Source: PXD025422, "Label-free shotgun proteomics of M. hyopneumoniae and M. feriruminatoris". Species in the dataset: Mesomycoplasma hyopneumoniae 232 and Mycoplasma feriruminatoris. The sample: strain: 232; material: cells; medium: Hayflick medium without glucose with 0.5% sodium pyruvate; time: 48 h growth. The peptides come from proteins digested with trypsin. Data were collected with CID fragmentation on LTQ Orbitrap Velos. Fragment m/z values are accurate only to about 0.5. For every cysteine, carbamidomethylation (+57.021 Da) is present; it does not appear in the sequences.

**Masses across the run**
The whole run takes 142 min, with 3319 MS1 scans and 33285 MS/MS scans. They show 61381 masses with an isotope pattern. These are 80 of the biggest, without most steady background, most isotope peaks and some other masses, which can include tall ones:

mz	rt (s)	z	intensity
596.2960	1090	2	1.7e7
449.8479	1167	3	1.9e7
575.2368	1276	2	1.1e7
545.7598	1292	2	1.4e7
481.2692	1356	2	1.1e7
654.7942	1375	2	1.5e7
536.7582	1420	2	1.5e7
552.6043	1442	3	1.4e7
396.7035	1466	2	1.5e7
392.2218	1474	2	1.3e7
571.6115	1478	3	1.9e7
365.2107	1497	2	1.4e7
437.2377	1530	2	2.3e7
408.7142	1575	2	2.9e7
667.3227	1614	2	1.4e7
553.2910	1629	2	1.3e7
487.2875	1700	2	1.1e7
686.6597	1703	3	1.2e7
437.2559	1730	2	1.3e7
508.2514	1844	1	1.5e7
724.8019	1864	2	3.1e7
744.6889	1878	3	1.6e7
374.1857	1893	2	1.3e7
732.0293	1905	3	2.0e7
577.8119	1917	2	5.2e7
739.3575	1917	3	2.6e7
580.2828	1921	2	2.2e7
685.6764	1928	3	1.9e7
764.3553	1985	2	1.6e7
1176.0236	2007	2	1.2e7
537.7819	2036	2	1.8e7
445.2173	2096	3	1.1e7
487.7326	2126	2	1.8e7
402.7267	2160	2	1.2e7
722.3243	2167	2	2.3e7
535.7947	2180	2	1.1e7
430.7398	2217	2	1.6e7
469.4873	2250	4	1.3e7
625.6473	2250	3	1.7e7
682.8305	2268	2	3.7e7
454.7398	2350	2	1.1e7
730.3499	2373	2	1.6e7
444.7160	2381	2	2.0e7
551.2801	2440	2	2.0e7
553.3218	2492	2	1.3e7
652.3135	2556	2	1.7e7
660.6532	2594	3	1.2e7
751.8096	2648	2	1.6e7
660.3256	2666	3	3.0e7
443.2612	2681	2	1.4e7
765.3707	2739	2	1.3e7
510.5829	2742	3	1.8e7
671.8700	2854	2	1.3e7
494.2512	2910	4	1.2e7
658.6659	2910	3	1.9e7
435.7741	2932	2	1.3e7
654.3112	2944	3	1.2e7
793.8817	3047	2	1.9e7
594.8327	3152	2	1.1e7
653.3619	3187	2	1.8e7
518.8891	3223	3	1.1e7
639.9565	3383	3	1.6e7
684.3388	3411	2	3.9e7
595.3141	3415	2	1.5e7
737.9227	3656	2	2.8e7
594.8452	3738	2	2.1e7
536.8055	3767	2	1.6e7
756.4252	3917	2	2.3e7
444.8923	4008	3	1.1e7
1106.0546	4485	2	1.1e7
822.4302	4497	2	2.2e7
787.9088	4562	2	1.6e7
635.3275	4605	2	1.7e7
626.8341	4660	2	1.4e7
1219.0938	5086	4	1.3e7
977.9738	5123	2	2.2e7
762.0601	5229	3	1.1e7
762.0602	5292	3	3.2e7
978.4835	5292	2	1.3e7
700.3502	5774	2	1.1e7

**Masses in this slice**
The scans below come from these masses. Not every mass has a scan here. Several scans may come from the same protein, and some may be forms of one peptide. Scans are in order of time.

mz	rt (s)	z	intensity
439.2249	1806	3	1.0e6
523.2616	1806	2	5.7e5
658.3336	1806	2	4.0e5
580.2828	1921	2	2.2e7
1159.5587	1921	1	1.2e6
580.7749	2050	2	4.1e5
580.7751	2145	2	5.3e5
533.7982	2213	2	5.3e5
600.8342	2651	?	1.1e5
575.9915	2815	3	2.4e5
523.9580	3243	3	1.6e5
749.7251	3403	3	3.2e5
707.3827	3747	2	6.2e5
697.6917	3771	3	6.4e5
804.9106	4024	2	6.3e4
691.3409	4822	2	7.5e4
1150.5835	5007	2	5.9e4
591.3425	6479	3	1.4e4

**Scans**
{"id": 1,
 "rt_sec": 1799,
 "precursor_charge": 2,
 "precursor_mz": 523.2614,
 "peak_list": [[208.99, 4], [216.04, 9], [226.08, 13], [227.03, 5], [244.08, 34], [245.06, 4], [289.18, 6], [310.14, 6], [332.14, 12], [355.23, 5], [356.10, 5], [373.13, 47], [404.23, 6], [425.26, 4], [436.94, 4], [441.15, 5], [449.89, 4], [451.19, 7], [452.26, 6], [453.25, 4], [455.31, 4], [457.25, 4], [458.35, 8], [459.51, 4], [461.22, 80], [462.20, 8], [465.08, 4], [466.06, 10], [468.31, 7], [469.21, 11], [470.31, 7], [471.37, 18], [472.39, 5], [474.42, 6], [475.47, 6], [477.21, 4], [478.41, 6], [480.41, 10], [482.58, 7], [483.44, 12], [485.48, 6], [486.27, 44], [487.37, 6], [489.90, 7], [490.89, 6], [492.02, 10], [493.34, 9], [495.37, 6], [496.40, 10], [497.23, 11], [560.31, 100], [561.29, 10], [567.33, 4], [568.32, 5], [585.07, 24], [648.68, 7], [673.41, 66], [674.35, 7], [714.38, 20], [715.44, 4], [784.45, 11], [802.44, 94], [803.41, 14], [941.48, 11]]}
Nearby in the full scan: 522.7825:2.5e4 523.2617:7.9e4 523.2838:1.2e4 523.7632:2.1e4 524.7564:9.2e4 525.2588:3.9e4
Fragment ions:
289.18	y3
404.23	y4
461.22	y5
560.31	y6
673.41	y7
802.44	y8
244.08	b2
373.13	b3
486.27	b4
784.45	y8-H2O
226.08	b2-H2O
355.23	b3-H2O
356.10	b3-NH3
468.31	b4-H2O
469.21	b4-NH3
567.33	b5-H2O
568.32	b5-NH3
216.04	a2
462.20	y5 isotope
487.37	b4 isotope
561.29	y6 isotope
674.35	y7 isotope
803.41	y8 isotope
Best hit: NEEIVGDAAK [99%]
From: Chaperone protein DnaK (dnaK, Q49539, Mesomycoplasma hyopneumoniae)

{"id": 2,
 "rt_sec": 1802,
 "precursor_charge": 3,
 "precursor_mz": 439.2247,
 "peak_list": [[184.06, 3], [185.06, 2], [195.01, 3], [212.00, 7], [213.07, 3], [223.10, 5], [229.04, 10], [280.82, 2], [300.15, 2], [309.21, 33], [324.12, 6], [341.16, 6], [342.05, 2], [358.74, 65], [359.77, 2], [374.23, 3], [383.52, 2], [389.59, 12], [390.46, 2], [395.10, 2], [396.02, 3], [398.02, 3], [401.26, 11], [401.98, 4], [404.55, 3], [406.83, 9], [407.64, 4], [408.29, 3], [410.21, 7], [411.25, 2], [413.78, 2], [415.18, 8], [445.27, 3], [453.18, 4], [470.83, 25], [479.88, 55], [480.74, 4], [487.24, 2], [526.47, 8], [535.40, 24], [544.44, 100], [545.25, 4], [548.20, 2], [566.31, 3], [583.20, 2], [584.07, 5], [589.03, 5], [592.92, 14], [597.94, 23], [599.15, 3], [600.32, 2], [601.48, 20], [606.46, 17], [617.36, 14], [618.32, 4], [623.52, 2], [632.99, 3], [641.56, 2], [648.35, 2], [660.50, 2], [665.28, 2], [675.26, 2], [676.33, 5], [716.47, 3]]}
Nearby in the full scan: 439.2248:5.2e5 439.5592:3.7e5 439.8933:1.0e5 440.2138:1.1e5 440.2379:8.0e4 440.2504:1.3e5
Fragment ions:
374.23	y3
445.27	y4
617.36	y6
309.21	y6(2+)
716.47	y7
358.74	y7(2+)
479.88	y9(2+)
544.44	y10(2+)
601.48	y11(2+)
401.26	y11(3+)
229.04	b2
470.83	y9-H2O(2+)
535.40	y10-H2O(2+)
618.32	y6 isotope
Best hit: NNEEIVGDAAKR [99%]
From: Chaperone protein DnaK (dnaK, Q49539, Mesomycoplasma hyopneumoniae)

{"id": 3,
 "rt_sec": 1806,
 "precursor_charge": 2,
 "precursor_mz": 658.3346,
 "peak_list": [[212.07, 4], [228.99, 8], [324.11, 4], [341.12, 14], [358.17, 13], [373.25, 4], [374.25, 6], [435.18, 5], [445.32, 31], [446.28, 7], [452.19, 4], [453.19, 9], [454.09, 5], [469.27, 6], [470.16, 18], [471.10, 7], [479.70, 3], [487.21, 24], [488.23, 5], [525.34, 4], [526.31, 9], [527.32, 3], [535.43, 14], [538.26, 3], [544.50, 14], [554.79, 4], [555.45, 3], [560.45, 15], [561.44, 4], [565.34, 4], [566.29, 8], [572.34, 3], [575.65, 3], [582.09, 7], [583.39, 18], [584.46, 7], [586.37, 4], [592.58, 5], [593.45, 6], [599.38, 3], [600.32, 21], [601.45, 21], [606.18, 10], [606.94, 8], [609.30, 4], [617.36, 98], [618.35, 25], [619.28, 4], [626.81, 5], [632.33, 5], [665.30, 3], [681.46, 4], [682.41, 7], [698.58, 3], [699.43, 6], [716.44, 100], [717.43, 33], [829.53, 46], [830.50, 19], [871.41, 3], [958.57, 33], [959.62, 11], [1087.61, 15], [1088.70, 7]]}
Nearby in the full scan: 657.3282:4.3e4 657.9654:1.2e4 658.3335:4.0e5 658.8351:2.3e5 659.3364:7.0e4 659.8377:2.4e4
Same neutral mass as scan 2, in a different charge state and at about the same time. Recurring here: that scan's b2, y3, y4, y6, y7 and y10(2+).
Fragment ions:
374.25	y3
445.32	y4
560.45	y5
617.36	y6
716.44	y7
829.53	y8
958.57	y9
1087.61	y10
544.50	y10(2+)
228.99	b2
358.17	b3
487.21	b4
600.32	b5
871.41	b8
599.38	y6-H2O
535.43	y10-H2O(2+)
212.07	b2-NH3
341.12	b3-NH3
469.27	b4-H2O
470.16	b4-NH3
583.39	b5-NH3
681.46	b6-H2O
682.41	b6-NH3
572.34	a5
446.28	y4 isotope
471.10	b4-NH3 isotope
488.23	b4 isotope
561.44	y5 isotope
584.46	b5-NH3 isotope
618.35	y6 isotope
717.43	y7 isotope
830.50	y8 isotope
959.62	y9 isotope
1088.70	y10 isotope
Best hit: NNEEIVGDAAKR [99%]
From: Chaperone protein DnaK (dnaK, Q49539, Mesomycoplasma hyopneumoniae)

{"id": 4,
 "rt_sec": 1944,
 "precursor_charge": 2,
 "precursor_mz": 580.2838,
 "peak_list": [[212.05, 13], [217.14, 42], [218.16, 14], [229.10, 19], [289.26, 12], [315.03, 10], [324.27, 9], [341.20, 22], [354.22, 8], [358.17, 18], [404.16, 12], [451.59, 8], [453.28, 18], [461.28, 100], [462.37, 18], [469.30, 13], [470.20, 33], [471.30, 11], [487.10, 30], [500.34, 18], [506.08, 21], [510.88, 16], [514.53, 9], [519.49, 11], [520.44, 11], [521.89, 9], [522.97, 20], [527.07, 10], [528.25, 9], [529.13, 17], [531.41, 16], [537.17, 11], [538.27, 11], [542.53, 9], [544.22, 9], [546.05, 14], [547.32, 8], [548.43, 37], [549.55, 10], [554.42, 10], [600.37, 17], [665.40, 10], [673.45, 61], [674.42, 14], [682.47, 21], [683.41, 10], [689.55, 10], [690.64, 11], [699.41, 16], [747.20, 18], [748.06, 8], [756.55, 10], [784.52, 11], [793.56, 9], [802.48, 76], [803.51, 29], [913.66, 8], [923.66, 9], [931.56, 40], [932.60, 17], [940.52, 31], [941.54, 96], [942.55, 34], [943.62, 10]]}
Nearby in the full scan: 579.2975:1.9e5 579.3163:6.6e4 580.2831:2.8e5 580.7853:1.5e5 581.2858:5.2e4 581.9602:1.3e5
Compared with scan 1, the neutral mass is about 114.04 Da heavier. The peaks in common include that scan's y3, y4, y5, y7 and y8. Shifted by that mass: that scan's b2 to 358.17 (b3 here), b3 to 487.10 (b4 here), b4 to 600.37 (b5 here).
Fragment ions:
218.16	y2
289.26	y3
404.16	y4
461.28	y5
673.45	y7
802.48	y8
931.56	y9
229.10	b2
358.17	b3
487.10	b4
600.37	b5
699.41	b6
212.05	b2-NH3
341.20	b3-NH3
469.30	b4-H2O
470.20	b4-NH3
462.37	y5 isotope
471.30	b4-NH3 isotope
674.42	y7 isotope
803.51	y8 isotope
932.60	y9 isotope
Best hit: NNEEIVGDAAK [99%]
From: Chaperone protein DnaK (dnaK, Q49539, Mesomycoplasma hyopneumoniae)

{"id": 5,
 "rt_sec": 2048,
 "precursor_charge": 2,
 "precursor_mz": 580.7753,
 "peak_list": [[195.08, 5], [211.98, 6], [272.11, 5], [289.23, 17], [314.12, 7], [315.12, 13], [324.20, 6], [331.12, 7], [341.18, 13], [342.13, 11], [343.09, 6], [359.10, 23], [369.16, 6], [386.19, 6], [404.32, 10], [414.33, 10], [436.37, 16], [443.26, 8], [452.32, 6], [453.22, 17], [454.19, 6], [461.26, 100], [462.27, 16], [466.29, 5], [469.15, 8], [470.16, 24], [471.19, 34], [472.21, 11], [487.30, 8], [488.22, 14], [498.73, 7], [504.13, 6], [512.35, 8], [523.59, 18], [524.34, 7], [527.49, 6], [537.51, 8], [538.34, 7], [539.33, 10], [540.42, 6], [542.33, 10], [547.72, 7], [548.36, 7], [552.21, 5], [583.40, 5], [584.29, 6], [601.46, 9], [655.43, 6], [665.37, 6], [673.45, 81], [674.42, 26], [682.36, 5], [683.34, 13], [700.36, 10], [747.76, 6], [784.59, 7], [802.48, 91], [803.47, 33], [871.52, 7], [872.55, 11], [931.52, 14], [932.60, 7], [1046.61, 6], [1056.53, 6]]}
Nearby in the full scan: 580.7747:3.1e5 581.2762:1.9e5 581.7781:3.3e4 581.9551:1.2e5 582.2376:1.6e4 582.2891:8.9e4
Against scan 4, the neutral mass is about 0.98 Da heavier. The peaks in common include that scan's y3, y4, y5, y7, y8 and y9.
Fragment ions:
289.23	y3
404.32	y4
461.26	y5
673.45	y7
802.48	y8
931.52	y9
466.29	y9(2+)
1046.61	y10
359.10	b3
488.22	b4
700.36	b6
872.55	b8
386.19	y4-H2O
443.26	y5-H2O
542.33	y6-H2O
655.43	y7-H2O
341.18	b3-H2O
470.16	b4-H2O
471.19	b4-NH3
583.40	b5-H2O
584.29	b5-NH3
682.36	b6-H2O
683.34	b6-NH3
331.12	a3
462.27	y5 isotope
472.21	b4-NH3 isotope
674.42	y7 isotope
803.47	y8 isotope
932.60	y9 isotope
Best hit: NN(+0.98)EEIVGDAAK [65%]; alternatively N(+0.98)NEEIVGDAAK [30%]
From: Chaperone protein DnaK (dnaK, Q49539, Mesomycoplasma hyopneumoniae)

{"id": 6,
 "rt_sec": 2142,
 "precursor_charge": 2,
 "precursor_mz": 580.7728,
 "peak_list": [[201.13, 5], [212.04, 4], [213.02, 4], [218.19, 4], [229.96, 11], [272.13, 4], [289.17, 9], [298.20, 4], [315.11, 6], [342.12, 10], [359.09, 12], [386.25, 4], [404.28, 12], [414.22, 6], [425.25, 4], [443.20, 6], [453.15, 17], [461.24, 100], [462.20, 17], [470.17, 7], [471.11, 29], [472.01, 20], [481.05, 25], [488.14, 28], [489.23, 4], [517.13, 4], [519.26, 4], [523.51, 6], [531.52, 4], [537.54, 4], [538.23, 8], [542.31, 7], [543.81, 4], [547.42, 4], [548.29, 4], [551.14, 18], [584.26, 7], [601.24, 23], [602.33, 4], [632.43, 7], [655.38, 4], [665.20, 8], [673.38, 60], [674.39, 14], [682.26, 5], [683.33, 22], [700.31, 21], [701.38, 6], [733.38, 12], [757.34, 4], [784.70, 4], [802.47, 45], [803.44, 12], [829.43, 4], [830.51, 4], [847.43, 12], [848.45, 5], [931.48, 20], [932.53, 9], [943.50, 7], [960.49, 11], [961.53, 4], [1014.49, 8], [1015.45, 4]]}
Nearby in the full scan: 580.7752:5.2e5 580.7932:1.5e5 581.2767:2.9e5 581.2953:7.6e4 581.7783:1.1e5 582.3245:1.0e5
Fragment ions:
218.19	y2
289.17	y3
404.28	y4
461.24	y5
673.38	y7
802.47	y8
931.48	y9
229.96	b2
359.09	b3
488.14	b4
601.24	b5
700.31	b6
757.34	b7
943.50	b9
1014.49	b10
201.13	y2-NH3
386.25	y4-H2O
443.20	y5-H2O
542.31	y6-H2O
655.38	y7-H2O
212.04	b2-H2O
213.02	b2-NH3
342.12	b3-NH3
470.17	b4-H2O
471.11	b4-NH3
584.26	b5-NH3
682.26	b6-H2O
683.33	b6-NH3
462.20	y5 isotope
489.23	b4 isotope
602.33	b5 isotope
674.39	y7 isotope
701.38	b6 isotope
803.44	y8 isotope
932.53	y9 isotope
1015.45	b10 isotope
Best hit: NN(+0.98)EEIVGDAAK [50%]; alternatively N(+0.98)NEEIVGDAAK [50%]
From: Chaperone protein DnaK (dnaK, Q49539, Mesomycoplasma hyopneumoniae)

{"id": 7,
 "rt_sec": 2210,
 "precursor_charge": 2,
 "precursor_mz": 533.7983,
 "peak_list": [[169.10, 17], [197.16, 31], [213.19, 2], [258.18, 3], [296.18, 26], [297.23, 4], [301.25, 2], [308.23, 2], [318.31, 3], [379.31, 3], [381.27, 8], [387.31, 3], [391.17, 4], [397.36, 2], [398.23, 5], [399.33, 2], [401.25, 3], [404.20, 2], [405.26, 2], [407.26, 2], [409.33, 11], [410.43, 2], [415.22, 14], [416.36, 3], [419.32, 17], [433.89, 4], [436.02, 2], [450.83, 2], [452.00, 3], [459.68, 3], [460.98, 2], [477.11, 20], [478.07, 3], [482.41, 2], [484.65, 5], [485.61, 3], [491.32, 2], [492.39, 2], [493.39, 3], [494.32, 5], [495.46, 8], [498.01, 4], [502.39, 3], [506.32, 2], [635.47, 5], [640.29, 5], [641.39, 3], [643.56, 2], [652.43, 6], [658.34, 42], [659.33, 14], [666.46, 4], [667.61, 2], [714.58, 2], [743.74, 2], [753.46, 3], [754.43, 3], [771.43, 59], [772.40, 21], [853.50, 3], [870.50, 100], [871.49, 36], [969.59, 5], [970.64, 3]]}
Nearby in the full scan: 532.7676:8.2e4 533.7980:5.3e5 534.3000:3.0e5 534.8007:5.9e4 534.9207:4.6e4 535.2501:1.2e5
Fragment ions:
318.31	y3
415.22	y4
658.34	y6
771.43	y7
870.50	y8
969.59	y9
197.16	b2
296.18	b3
409.33	b4
652.43	b6
301.25	y3-NH3
398.23	y4-NH3
640.29	y6-H2O
753.46	y7-H2O
853.50	y8-NH3
169.10	a2
381.27	a4
410.43	b4 isotope
416.36	y4 isotope
659.33	y6 isotope
772.40	y7 isotope
871.49	y8 isotope
970.64	y9 isotope
Best hit: PVVLENPNGK [99%]
From: Chaperone protein DnaK (dnaK, Q49539, Mesomycoplasma hyopneumoniae)

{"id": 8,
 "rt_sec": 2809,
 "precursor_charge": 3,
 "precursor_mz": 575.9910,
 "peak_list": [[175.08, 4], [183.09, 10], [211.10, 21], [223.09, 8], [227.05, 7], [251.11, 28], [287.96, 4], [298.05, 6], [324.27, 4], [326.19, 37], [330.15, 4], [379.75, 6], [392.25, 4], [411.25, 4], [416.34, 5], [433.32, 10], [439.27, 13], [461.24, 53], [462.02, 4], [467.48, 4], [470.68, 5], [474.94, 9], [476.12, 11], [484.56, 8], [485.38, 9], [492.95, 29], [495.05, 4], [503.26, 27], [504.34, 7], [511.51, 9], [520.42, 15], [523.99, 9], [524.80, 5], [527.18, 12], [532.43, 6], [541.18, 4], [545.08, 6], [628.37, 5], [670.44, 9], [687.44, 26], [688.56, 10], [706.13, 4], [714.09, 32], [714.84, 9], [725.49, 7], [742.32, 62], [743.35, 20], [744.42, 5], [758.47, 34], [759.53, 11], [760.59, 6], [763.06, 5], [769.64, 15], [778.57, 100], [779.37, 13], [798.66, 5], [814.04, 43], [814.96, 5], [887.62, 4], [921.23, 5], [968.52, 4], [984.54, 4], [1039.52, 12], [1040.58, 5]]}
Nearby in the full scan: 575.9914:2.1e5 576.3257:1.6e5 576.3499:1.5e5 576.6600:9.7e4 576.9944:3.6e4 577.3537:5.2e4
Fragment ions:
175.08	y1
416.34	y3
503.26	y4
687.44	y6
758.47	y7
379.75	y7(2+)
887.62	y8
984.54	y9
492.95	y9(2+)
523.99	y14(3+)
527.18	b4
628.37	b5
742.32	b6
968.52	b8
1039.52	b9
520.42	b9(2+)
670.44	y6-NH3
504.34	y4 isotope
688.56	y6 isotope
743.35	b6 isotope
759.53	y7 isotope
1040.58	b9 isotope
Best hit: RQLETNPEAIASIKR [99%]
From: Chaperone protein DnaK (dnaK, Q49539, Mesomycoplasma hyopneumoniae)

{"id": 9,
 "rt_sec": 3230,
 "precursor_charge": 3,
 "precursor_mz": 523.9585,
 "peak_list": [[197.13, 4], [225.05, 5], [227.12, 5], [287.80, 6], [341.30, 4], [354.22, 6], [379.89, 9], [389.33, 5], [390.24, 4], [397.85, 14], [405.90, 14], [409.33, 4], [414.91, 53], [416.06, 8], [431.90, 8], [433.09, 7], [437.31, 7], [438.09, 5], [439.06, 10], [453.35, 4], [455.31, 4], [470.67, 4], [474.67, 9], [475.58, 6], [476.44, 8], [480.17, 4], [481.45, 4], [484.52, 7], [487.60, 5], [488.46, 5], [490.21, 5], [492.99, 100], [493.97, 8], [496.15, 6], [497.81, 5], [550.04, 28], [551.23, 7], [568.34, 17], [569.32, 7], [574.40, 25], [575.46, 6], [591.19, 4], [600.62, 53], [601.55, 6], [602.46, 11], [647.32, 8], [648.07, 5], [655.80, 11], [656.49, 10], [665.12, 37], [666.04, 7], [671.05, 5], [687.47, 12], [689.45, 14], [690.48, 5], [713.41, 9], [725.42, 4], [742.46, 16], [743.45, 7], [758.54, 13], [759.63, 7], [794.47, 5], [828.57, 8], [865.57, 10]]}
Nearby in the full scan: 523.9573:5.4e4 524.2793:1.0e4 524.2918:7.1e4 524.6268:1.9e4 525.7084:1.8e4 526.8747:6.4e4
Against scan 8, this peptide measures about 156.10 Da lighter. The peaks in common include scan 8's y6, y7, y7(2+) and y9(2+).
Fragment ions:
574.40	y5
687.47	y6
758.54	y7
379.89	y7(2+)
492.99	y9(2+)
550.04	y10(2+)
600.62	y11(2+)
665.12	y12(2+)
354.22	b3-NH3
568.34	b5-H2O
397.85	b7-H2O(2+)
689.45	b13-H2O(2+)
575.46	y5 isotope
759.63	y7 isotope
Best hit: QLETNPEAIASIKR [99%]
From: Chaperone protein DnaK (dnaK, Q49539, Mesomycoplasma hyopneumoniae)

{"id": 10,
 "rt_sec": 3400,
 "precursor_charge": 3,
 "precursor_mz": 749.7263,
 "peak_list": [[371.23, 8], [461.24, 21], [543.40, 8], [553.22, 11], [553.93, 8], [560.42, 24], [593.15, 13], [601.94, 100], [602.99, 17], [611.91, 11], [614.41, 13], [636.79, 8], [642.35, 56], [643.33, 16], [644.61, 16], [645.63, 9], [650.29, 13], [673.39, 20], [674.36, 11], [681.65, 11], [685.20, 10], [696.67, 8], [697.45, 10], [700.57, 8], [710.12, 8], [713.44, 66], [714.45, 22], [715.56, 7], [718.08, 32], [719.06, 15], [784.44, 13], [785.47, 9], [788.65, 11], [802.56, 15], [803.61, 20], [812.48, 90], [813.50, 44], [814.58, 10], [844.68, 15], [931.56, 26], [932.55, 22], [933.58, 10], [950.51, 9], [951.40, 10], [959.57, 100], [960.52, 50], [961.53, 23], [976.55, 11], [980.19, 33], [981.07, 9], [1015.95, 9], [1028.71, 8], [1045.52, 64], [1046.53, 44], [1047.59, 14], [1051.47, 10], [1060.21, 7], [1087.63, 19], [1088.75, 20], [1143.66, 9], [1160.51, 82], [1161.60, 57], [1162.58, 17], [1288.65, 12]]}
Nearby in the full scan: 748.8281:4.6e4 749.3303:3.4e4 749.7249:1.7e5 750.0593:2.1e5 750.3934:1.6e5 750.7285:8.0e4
Against scan 4, this peptide measures about 1087.60 Da heavier. Recurring here: that scan's y5, y7 and y8.
Fragment ions:
461.24	y5
560.42	y6
673.39	y7
802.56	y8
1045.52	y10
1160.51	y11
1288.65	y12
718.08	y13(2+)
803.61	y15(2+)
642.35	b6
371.23	b7(2+)
812.48	b8
959.57	b9
1087.63	b10
601.94	b11(2+)
844.68	b15(2+)
980.19	b18(2+)
614.41	a6
713.44	a7
784.44	y8-H2O or a8
931.56	y9 or a9
643.33	b6 isotope
674.36	y7 isotope
813.50	b8 isotope
960.52	b9 isotope
1046.53	y10 isotope
1161.60	y11 isotope
Best hit: RTTPSVVAFKN(+0.98)NEEIVGDAAK [85%]; alternatively RTTPSVVAFKNN(+0.98)EEIVGDAAK [15%]
From: Chaperone protein DnaK (dnaK, Q49539, Mesomycoplasma hyopneumoniae)

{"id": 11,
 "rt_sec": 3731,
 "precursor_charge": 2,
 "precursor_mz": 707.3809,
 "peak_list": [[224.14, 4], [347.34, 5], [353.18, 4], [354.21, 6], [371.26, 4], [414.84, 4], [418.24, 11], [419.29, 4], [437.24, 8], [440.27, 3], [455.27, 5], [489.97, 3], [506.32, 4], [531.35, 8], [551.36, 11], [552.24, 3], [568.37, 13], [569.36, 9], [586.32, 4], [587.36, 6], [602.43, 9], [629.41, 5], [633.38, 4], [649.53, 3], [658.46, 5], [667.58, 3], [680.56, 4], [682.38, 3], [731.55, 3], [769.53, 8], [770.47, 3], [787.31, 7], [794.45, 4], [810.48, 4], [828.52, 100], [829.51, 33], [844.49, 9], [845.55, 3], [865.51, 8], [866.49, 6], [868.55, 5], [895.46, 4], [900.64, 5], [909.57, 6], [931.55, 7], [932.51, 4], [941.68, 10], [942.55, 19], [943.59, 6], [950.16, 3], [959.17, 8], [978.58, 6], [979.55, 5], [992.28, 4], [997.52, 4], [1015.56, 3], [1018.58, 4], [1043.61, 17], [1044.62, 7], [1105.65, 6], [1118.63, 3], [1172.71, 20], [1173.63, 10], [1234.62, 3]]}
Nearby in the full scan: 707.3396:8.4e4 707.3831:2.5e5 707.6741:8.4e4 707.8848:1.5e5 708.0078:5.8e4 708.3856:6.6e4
Against scan 9, this peptide measures about 156.11 Da lighter. Shifted by that mass, divided by the ion's charge: that scan's y5 to 418.24 (y4 here), y6 to 531.35 (y5 here), y7 to 602.43 (y6 here), y9(2+) to 414.84 (y8(2+) here).
Fragment ions:
347.34	y3
418.24	y4
531.35	y5
602.43	y6
731.55	y7
828.52	y8
414.84	y8(2+)
942.55	y9
1043.61	y10
1172.71	y11
371.26	b3
586.32	b5
810.48	y8-H2O
224.14	b2-H2O
353.18	b3-H2O
354.21	b3-NH3
455.27	b4-NH3
568.37	b5-H2O
794.45	b7-H2O
865.51	b8-H2O
978.58	b9-H2O
419.29	y4 isotope
829.51	y8 isotope
943.59	y9 isotope
1044.62	y10 isotope
1173.63	y11 isotope
Best hit: QLETNPEAIASIK [99%]
From: Chaperone protein DnaK (dnaK, Q49539, Mesomycoplasma hyopneumoniae)

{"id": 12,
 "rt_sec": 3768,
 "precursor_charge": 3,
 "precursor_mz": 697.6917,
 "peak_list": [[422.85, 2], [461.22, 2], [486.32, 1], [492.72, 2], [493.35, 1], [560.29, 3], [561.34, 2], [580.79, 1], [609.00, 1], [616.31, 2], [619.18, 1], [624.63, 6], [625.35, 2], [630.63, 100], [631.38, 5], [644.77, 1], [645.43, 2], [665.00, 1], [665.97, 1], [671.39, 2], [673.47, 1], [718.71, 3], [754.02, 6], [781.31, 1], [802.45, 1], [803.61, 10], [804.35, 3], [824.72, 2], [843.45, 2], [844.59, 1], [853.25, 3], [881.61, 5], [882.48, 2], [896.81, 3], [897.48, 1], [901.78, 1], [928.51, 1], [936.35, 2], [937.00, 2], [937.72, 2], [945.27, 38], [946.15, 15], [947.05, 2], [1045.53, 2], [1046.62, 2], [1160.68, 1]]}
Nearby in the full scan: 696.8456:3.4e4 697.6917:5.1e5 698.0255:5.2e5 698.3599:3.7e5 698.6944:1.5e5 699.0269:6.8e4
Relative to scan 10, this peptide measures about 156.10 Da lighter. Shared peaks include that scan's y6, y10 and y15(2+).
Fragment ions:
560.29	y6
1045.53	y10
718.71	y13(2+)
754.02	y14(2+)
803.61	y15(2+)
853.25	y16(2+)
896.81	y17(2+)
945.27	y18(2+)
630.63	y18(3+)
937.72	b18(2+)
Best hit: TTPSVVAFKN(+0.98)NEEIVGDAAK [60%]; alternatively TTPSVVAFKNN(+0.98)EEIVGDAAK [30%]
From: Chaperone protein DnaK (dnaK, Q49539, Mesomycoplasma hyopneumoniae)

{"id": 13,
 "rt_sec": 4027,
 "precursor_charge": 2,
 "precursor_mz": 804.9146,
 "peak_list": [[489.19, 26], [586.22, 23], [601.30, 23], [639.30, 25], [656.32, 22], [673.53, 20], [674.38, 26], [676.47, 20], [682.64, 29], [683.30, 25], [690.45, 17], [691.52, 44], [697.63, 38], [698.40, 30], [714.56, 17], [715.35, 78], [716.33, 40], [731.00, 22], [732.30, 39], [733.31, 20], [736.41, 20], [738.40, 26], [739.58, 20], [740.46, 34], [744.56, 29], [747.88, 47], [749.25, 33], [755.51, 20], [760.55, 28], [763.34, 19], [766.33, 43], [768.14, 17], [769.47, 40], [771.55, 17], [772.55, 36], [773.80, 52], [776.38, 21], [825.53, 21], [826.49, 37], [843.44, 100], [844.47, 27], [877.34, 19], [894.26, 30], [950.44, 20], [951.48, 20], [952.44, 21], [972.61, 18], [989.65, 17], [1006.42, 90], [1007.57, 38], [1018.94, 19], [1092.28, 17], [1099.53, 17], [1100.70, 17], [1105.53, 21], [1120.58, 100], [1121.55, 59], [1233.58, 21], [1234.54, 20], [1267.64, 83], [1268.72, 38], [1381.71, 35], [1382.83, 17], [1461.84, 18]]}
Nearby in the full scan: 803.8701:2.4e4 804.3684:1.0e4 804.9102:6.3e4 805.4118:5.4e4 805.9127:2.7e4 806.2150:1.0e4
Fragment ions:
601.30	y5
715.35	y6
843.44	y7
1006.42	y8
1120.58	y9
1267.64	y10
1381.71	y11
691.52	y11(2+)
747.88	y12(2+)
489.19	b4
766.33	b6
894.26	b7
586.22	b5-NH3
877.34	b7-NH3
1105.53	b9-NH3
1233.58	b10-NH3
716.33	y6 isotope
844.47	y7 isotope
1007.57	y8 isotope
1121.55	y9 isotope
1234.54	b10-NH3 isotope
1268.72	y10 isotope
1382.83	y11 isotope
Best hit: NLNFNYQNNQVLK [90%]
From: Multidrug resistance protein homolog (pr2, Q5ZZM1, Mesomycoplasma hyopneumoniae)

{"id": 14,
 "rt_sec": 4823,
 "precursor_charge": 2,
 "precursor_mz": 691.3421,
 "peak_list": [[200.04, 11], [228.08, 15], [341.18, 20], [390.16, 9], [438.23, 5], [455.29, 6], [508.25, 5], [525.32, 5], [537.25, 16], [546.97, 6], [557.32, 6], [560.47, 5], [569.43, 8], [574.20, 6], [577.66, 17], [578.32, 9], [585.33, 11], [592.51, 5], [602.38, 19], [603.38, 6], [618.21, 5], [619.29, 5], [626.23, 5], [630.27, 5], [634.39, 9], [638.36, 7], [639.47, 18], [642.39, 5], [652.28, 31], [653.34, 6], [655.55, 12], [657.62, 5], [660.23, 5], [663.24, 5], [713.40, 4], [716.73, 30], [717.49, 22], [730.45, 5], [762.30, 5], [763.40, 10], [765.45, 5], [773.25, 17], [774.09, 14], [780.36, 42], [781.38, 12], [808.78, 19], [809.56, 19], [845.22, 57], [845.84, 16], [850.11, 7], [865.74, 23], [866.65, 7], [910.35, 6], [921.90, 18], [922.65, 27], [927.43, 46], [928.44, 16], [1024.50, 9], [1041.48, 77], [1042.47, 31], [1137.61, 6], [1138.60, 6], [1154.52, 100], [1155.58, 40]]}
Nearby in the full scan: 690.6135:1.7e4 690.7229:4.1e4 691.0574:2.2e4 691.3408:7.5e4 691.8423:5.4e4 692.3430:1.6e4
Fragment ions:
390.16	y3
537.25	y4
652.28	y5
780.36	y6
927.43	y7
1041.48	y8
1154.52	y9
634.39	y10(2+)
228.08	b2
341.18	b3
455.29	b4
602.38	b5
730.45	b6
845.22	b7
762.30	y6-H2O
763.40	y6-NH3
910.35	y7-NH3
1024.50	y8-NH3
438.23	b4-NH3
585.33	b5-NH3
713.40	b6-NH3
200.04	a2
603.38	b5 isotope
653.34	y5 isotope
781.38	y6 isotope
928.44	y7 isotope
1042.47	y8 isotope
1155.58	y9 isotope
Best hit: NILNFQDFNEK [99%]
From: Multidrug resistance protein homolog (pr2, Q5ZZM1, Mesomycoplasma hyopneumoniae)

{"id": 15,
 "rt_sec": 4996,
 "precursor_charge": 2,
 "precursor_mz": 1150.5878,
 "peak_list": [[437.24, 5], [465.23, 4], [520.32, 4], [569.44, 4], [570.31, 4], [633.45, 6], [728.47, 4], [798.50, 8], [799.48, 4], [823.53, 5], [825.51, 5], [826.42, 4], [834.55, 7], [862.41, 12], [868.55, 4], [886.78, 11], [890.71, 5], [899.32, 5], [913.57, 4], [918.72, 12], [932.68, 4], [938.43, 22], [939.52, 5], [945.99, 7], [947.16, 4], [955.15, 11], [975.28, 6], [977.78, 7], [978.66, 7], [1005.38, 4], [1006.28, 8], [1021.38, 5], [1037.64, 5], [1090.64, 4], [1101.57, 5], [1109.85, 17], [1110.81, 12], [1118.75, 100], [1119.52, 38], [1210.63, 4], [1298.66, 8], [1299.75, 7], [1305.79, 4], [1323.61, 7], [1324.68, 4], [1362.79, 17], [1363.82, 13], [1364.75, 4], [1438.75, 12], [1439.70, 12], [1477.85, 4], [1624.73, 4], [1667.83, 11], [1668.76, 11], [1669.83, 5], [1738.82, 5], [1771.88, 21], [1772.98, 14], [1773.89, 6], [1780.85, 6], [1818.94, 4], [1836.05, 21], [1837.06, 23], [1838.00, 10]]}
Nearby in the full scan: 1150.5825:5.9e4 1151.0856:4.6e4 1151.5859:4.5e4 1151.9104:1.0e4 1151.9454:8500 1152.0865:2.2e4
Fragment ions: no ion series assigned
Best hit: no reliable match

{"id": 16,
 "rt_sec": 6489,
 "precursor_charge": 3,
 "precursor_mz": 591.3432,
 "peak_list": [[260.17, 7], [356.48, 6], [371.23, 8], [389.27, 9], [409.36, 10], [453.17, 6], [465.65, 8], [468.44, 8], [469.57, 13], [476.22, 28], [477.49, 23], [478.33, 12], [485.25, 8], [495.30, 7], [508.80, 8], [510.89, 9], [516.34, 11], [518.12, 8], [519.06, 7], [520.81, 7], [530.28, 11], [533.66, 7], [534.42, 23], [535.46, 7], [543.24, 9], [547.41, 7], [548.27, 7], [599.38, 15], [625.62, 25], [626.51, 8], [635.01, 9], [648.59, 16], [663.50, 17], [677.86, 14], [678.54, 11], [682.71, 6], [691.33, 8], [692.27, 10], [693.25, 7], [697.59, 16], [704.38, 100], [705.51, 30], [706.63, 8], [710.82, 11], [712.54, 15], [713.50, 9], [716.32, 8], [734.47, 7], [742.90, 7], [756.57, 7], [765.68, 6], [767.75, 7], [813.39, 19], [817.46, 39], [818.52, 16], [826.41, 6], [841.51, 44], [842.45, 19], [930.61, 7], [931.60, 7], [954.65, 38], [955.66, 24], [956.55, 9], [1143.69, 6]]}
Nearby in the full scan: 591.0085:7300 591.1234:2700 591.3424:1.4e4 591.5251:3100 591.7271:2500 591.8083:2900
Fragment ions:
260.17	y2
389.27	y3
476.22	y4
704.38	y6
817.46	y7
409.36	y7(2+)
930.61	y8
530.28	y9(2+)
765.68	y13(2+)
599.38	b5
712.54	b6
841.51	b7
954.65	b8
534.42	b9(2+)
648.59	b11(2+)
692.27	b12(2+)
371.23	y3-H2O
705.51	y6 isotope
818.52	y7 isotope
842.45	b7 isotope
955.66	b8 isotope
Best hit: KIDELIELIDLSELK selected as M+1 [99%]
From: Multidrug resistance protein homolog (pr2, Q5ZZM1, Mesomycoplasma hyopneumoniae)

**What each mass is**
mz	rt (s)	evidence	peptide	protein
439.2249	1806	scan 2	NNEEIVGDAAKR	dnaK
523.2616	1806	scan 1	NEEIVGDAAK	dnaK
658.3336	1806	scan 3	NNEEIVGDAAKR	dnaK
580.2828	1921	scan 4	NNEEIVGDAAK	dnaK
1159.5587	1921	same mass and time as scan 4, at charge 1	NNEEIVGDAAK	dnaK
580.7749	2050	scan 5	NN(+0.98)EEIVGDAAK (site uncertain)	dnaK
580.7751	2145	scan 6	NN(+0.98)EEIVGDAAK (site uncertain)	dnaK
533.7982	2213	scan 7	PVVLENPNGK	dnaK
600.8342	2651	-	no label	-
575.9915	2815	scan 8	RQLETNPEAIASIKR	dnaK
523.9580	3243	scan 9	QLETNPEAIASIKR	dnaK
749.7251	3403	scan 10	RTTPSVVAFKN(+0.98)NEEIVGDAAK (site uncertain)	dnaK
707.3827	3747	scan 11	QLETNPEAIASIK	dnaK
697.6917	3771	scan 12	TTPSVVAFKN(+0.98)NEEIVGDAAK (site uncertain)	dnaK
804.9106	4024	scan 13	NLNFNYQNNQVLK	pr2
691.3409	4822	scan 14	NILNFQDFNEK	pr2
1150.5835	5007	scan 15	no label	-
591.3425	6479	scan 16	KIDELIELIDLSELK selected as M+1	pr2

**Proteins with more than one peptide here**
- Scans 1, 2, 3, 4, 5, 6, 7, 8, 9, 10, 11 and 12: 9 peptides of Chaperone protein DnaK (dnaK, Q49539, Mesomycoplasma hyopneumoniae). These scans cover residues 26-71 of its 600 residues.
- Scans 13, 14 and 16: 3 peptides of Multidrug resistance protein homolog (pr2, Q5ZZM1, Mesomycoplasma hyopneumoniae). These scans cover residues 311-321, 329-341 and 428-442 of its 537 residues.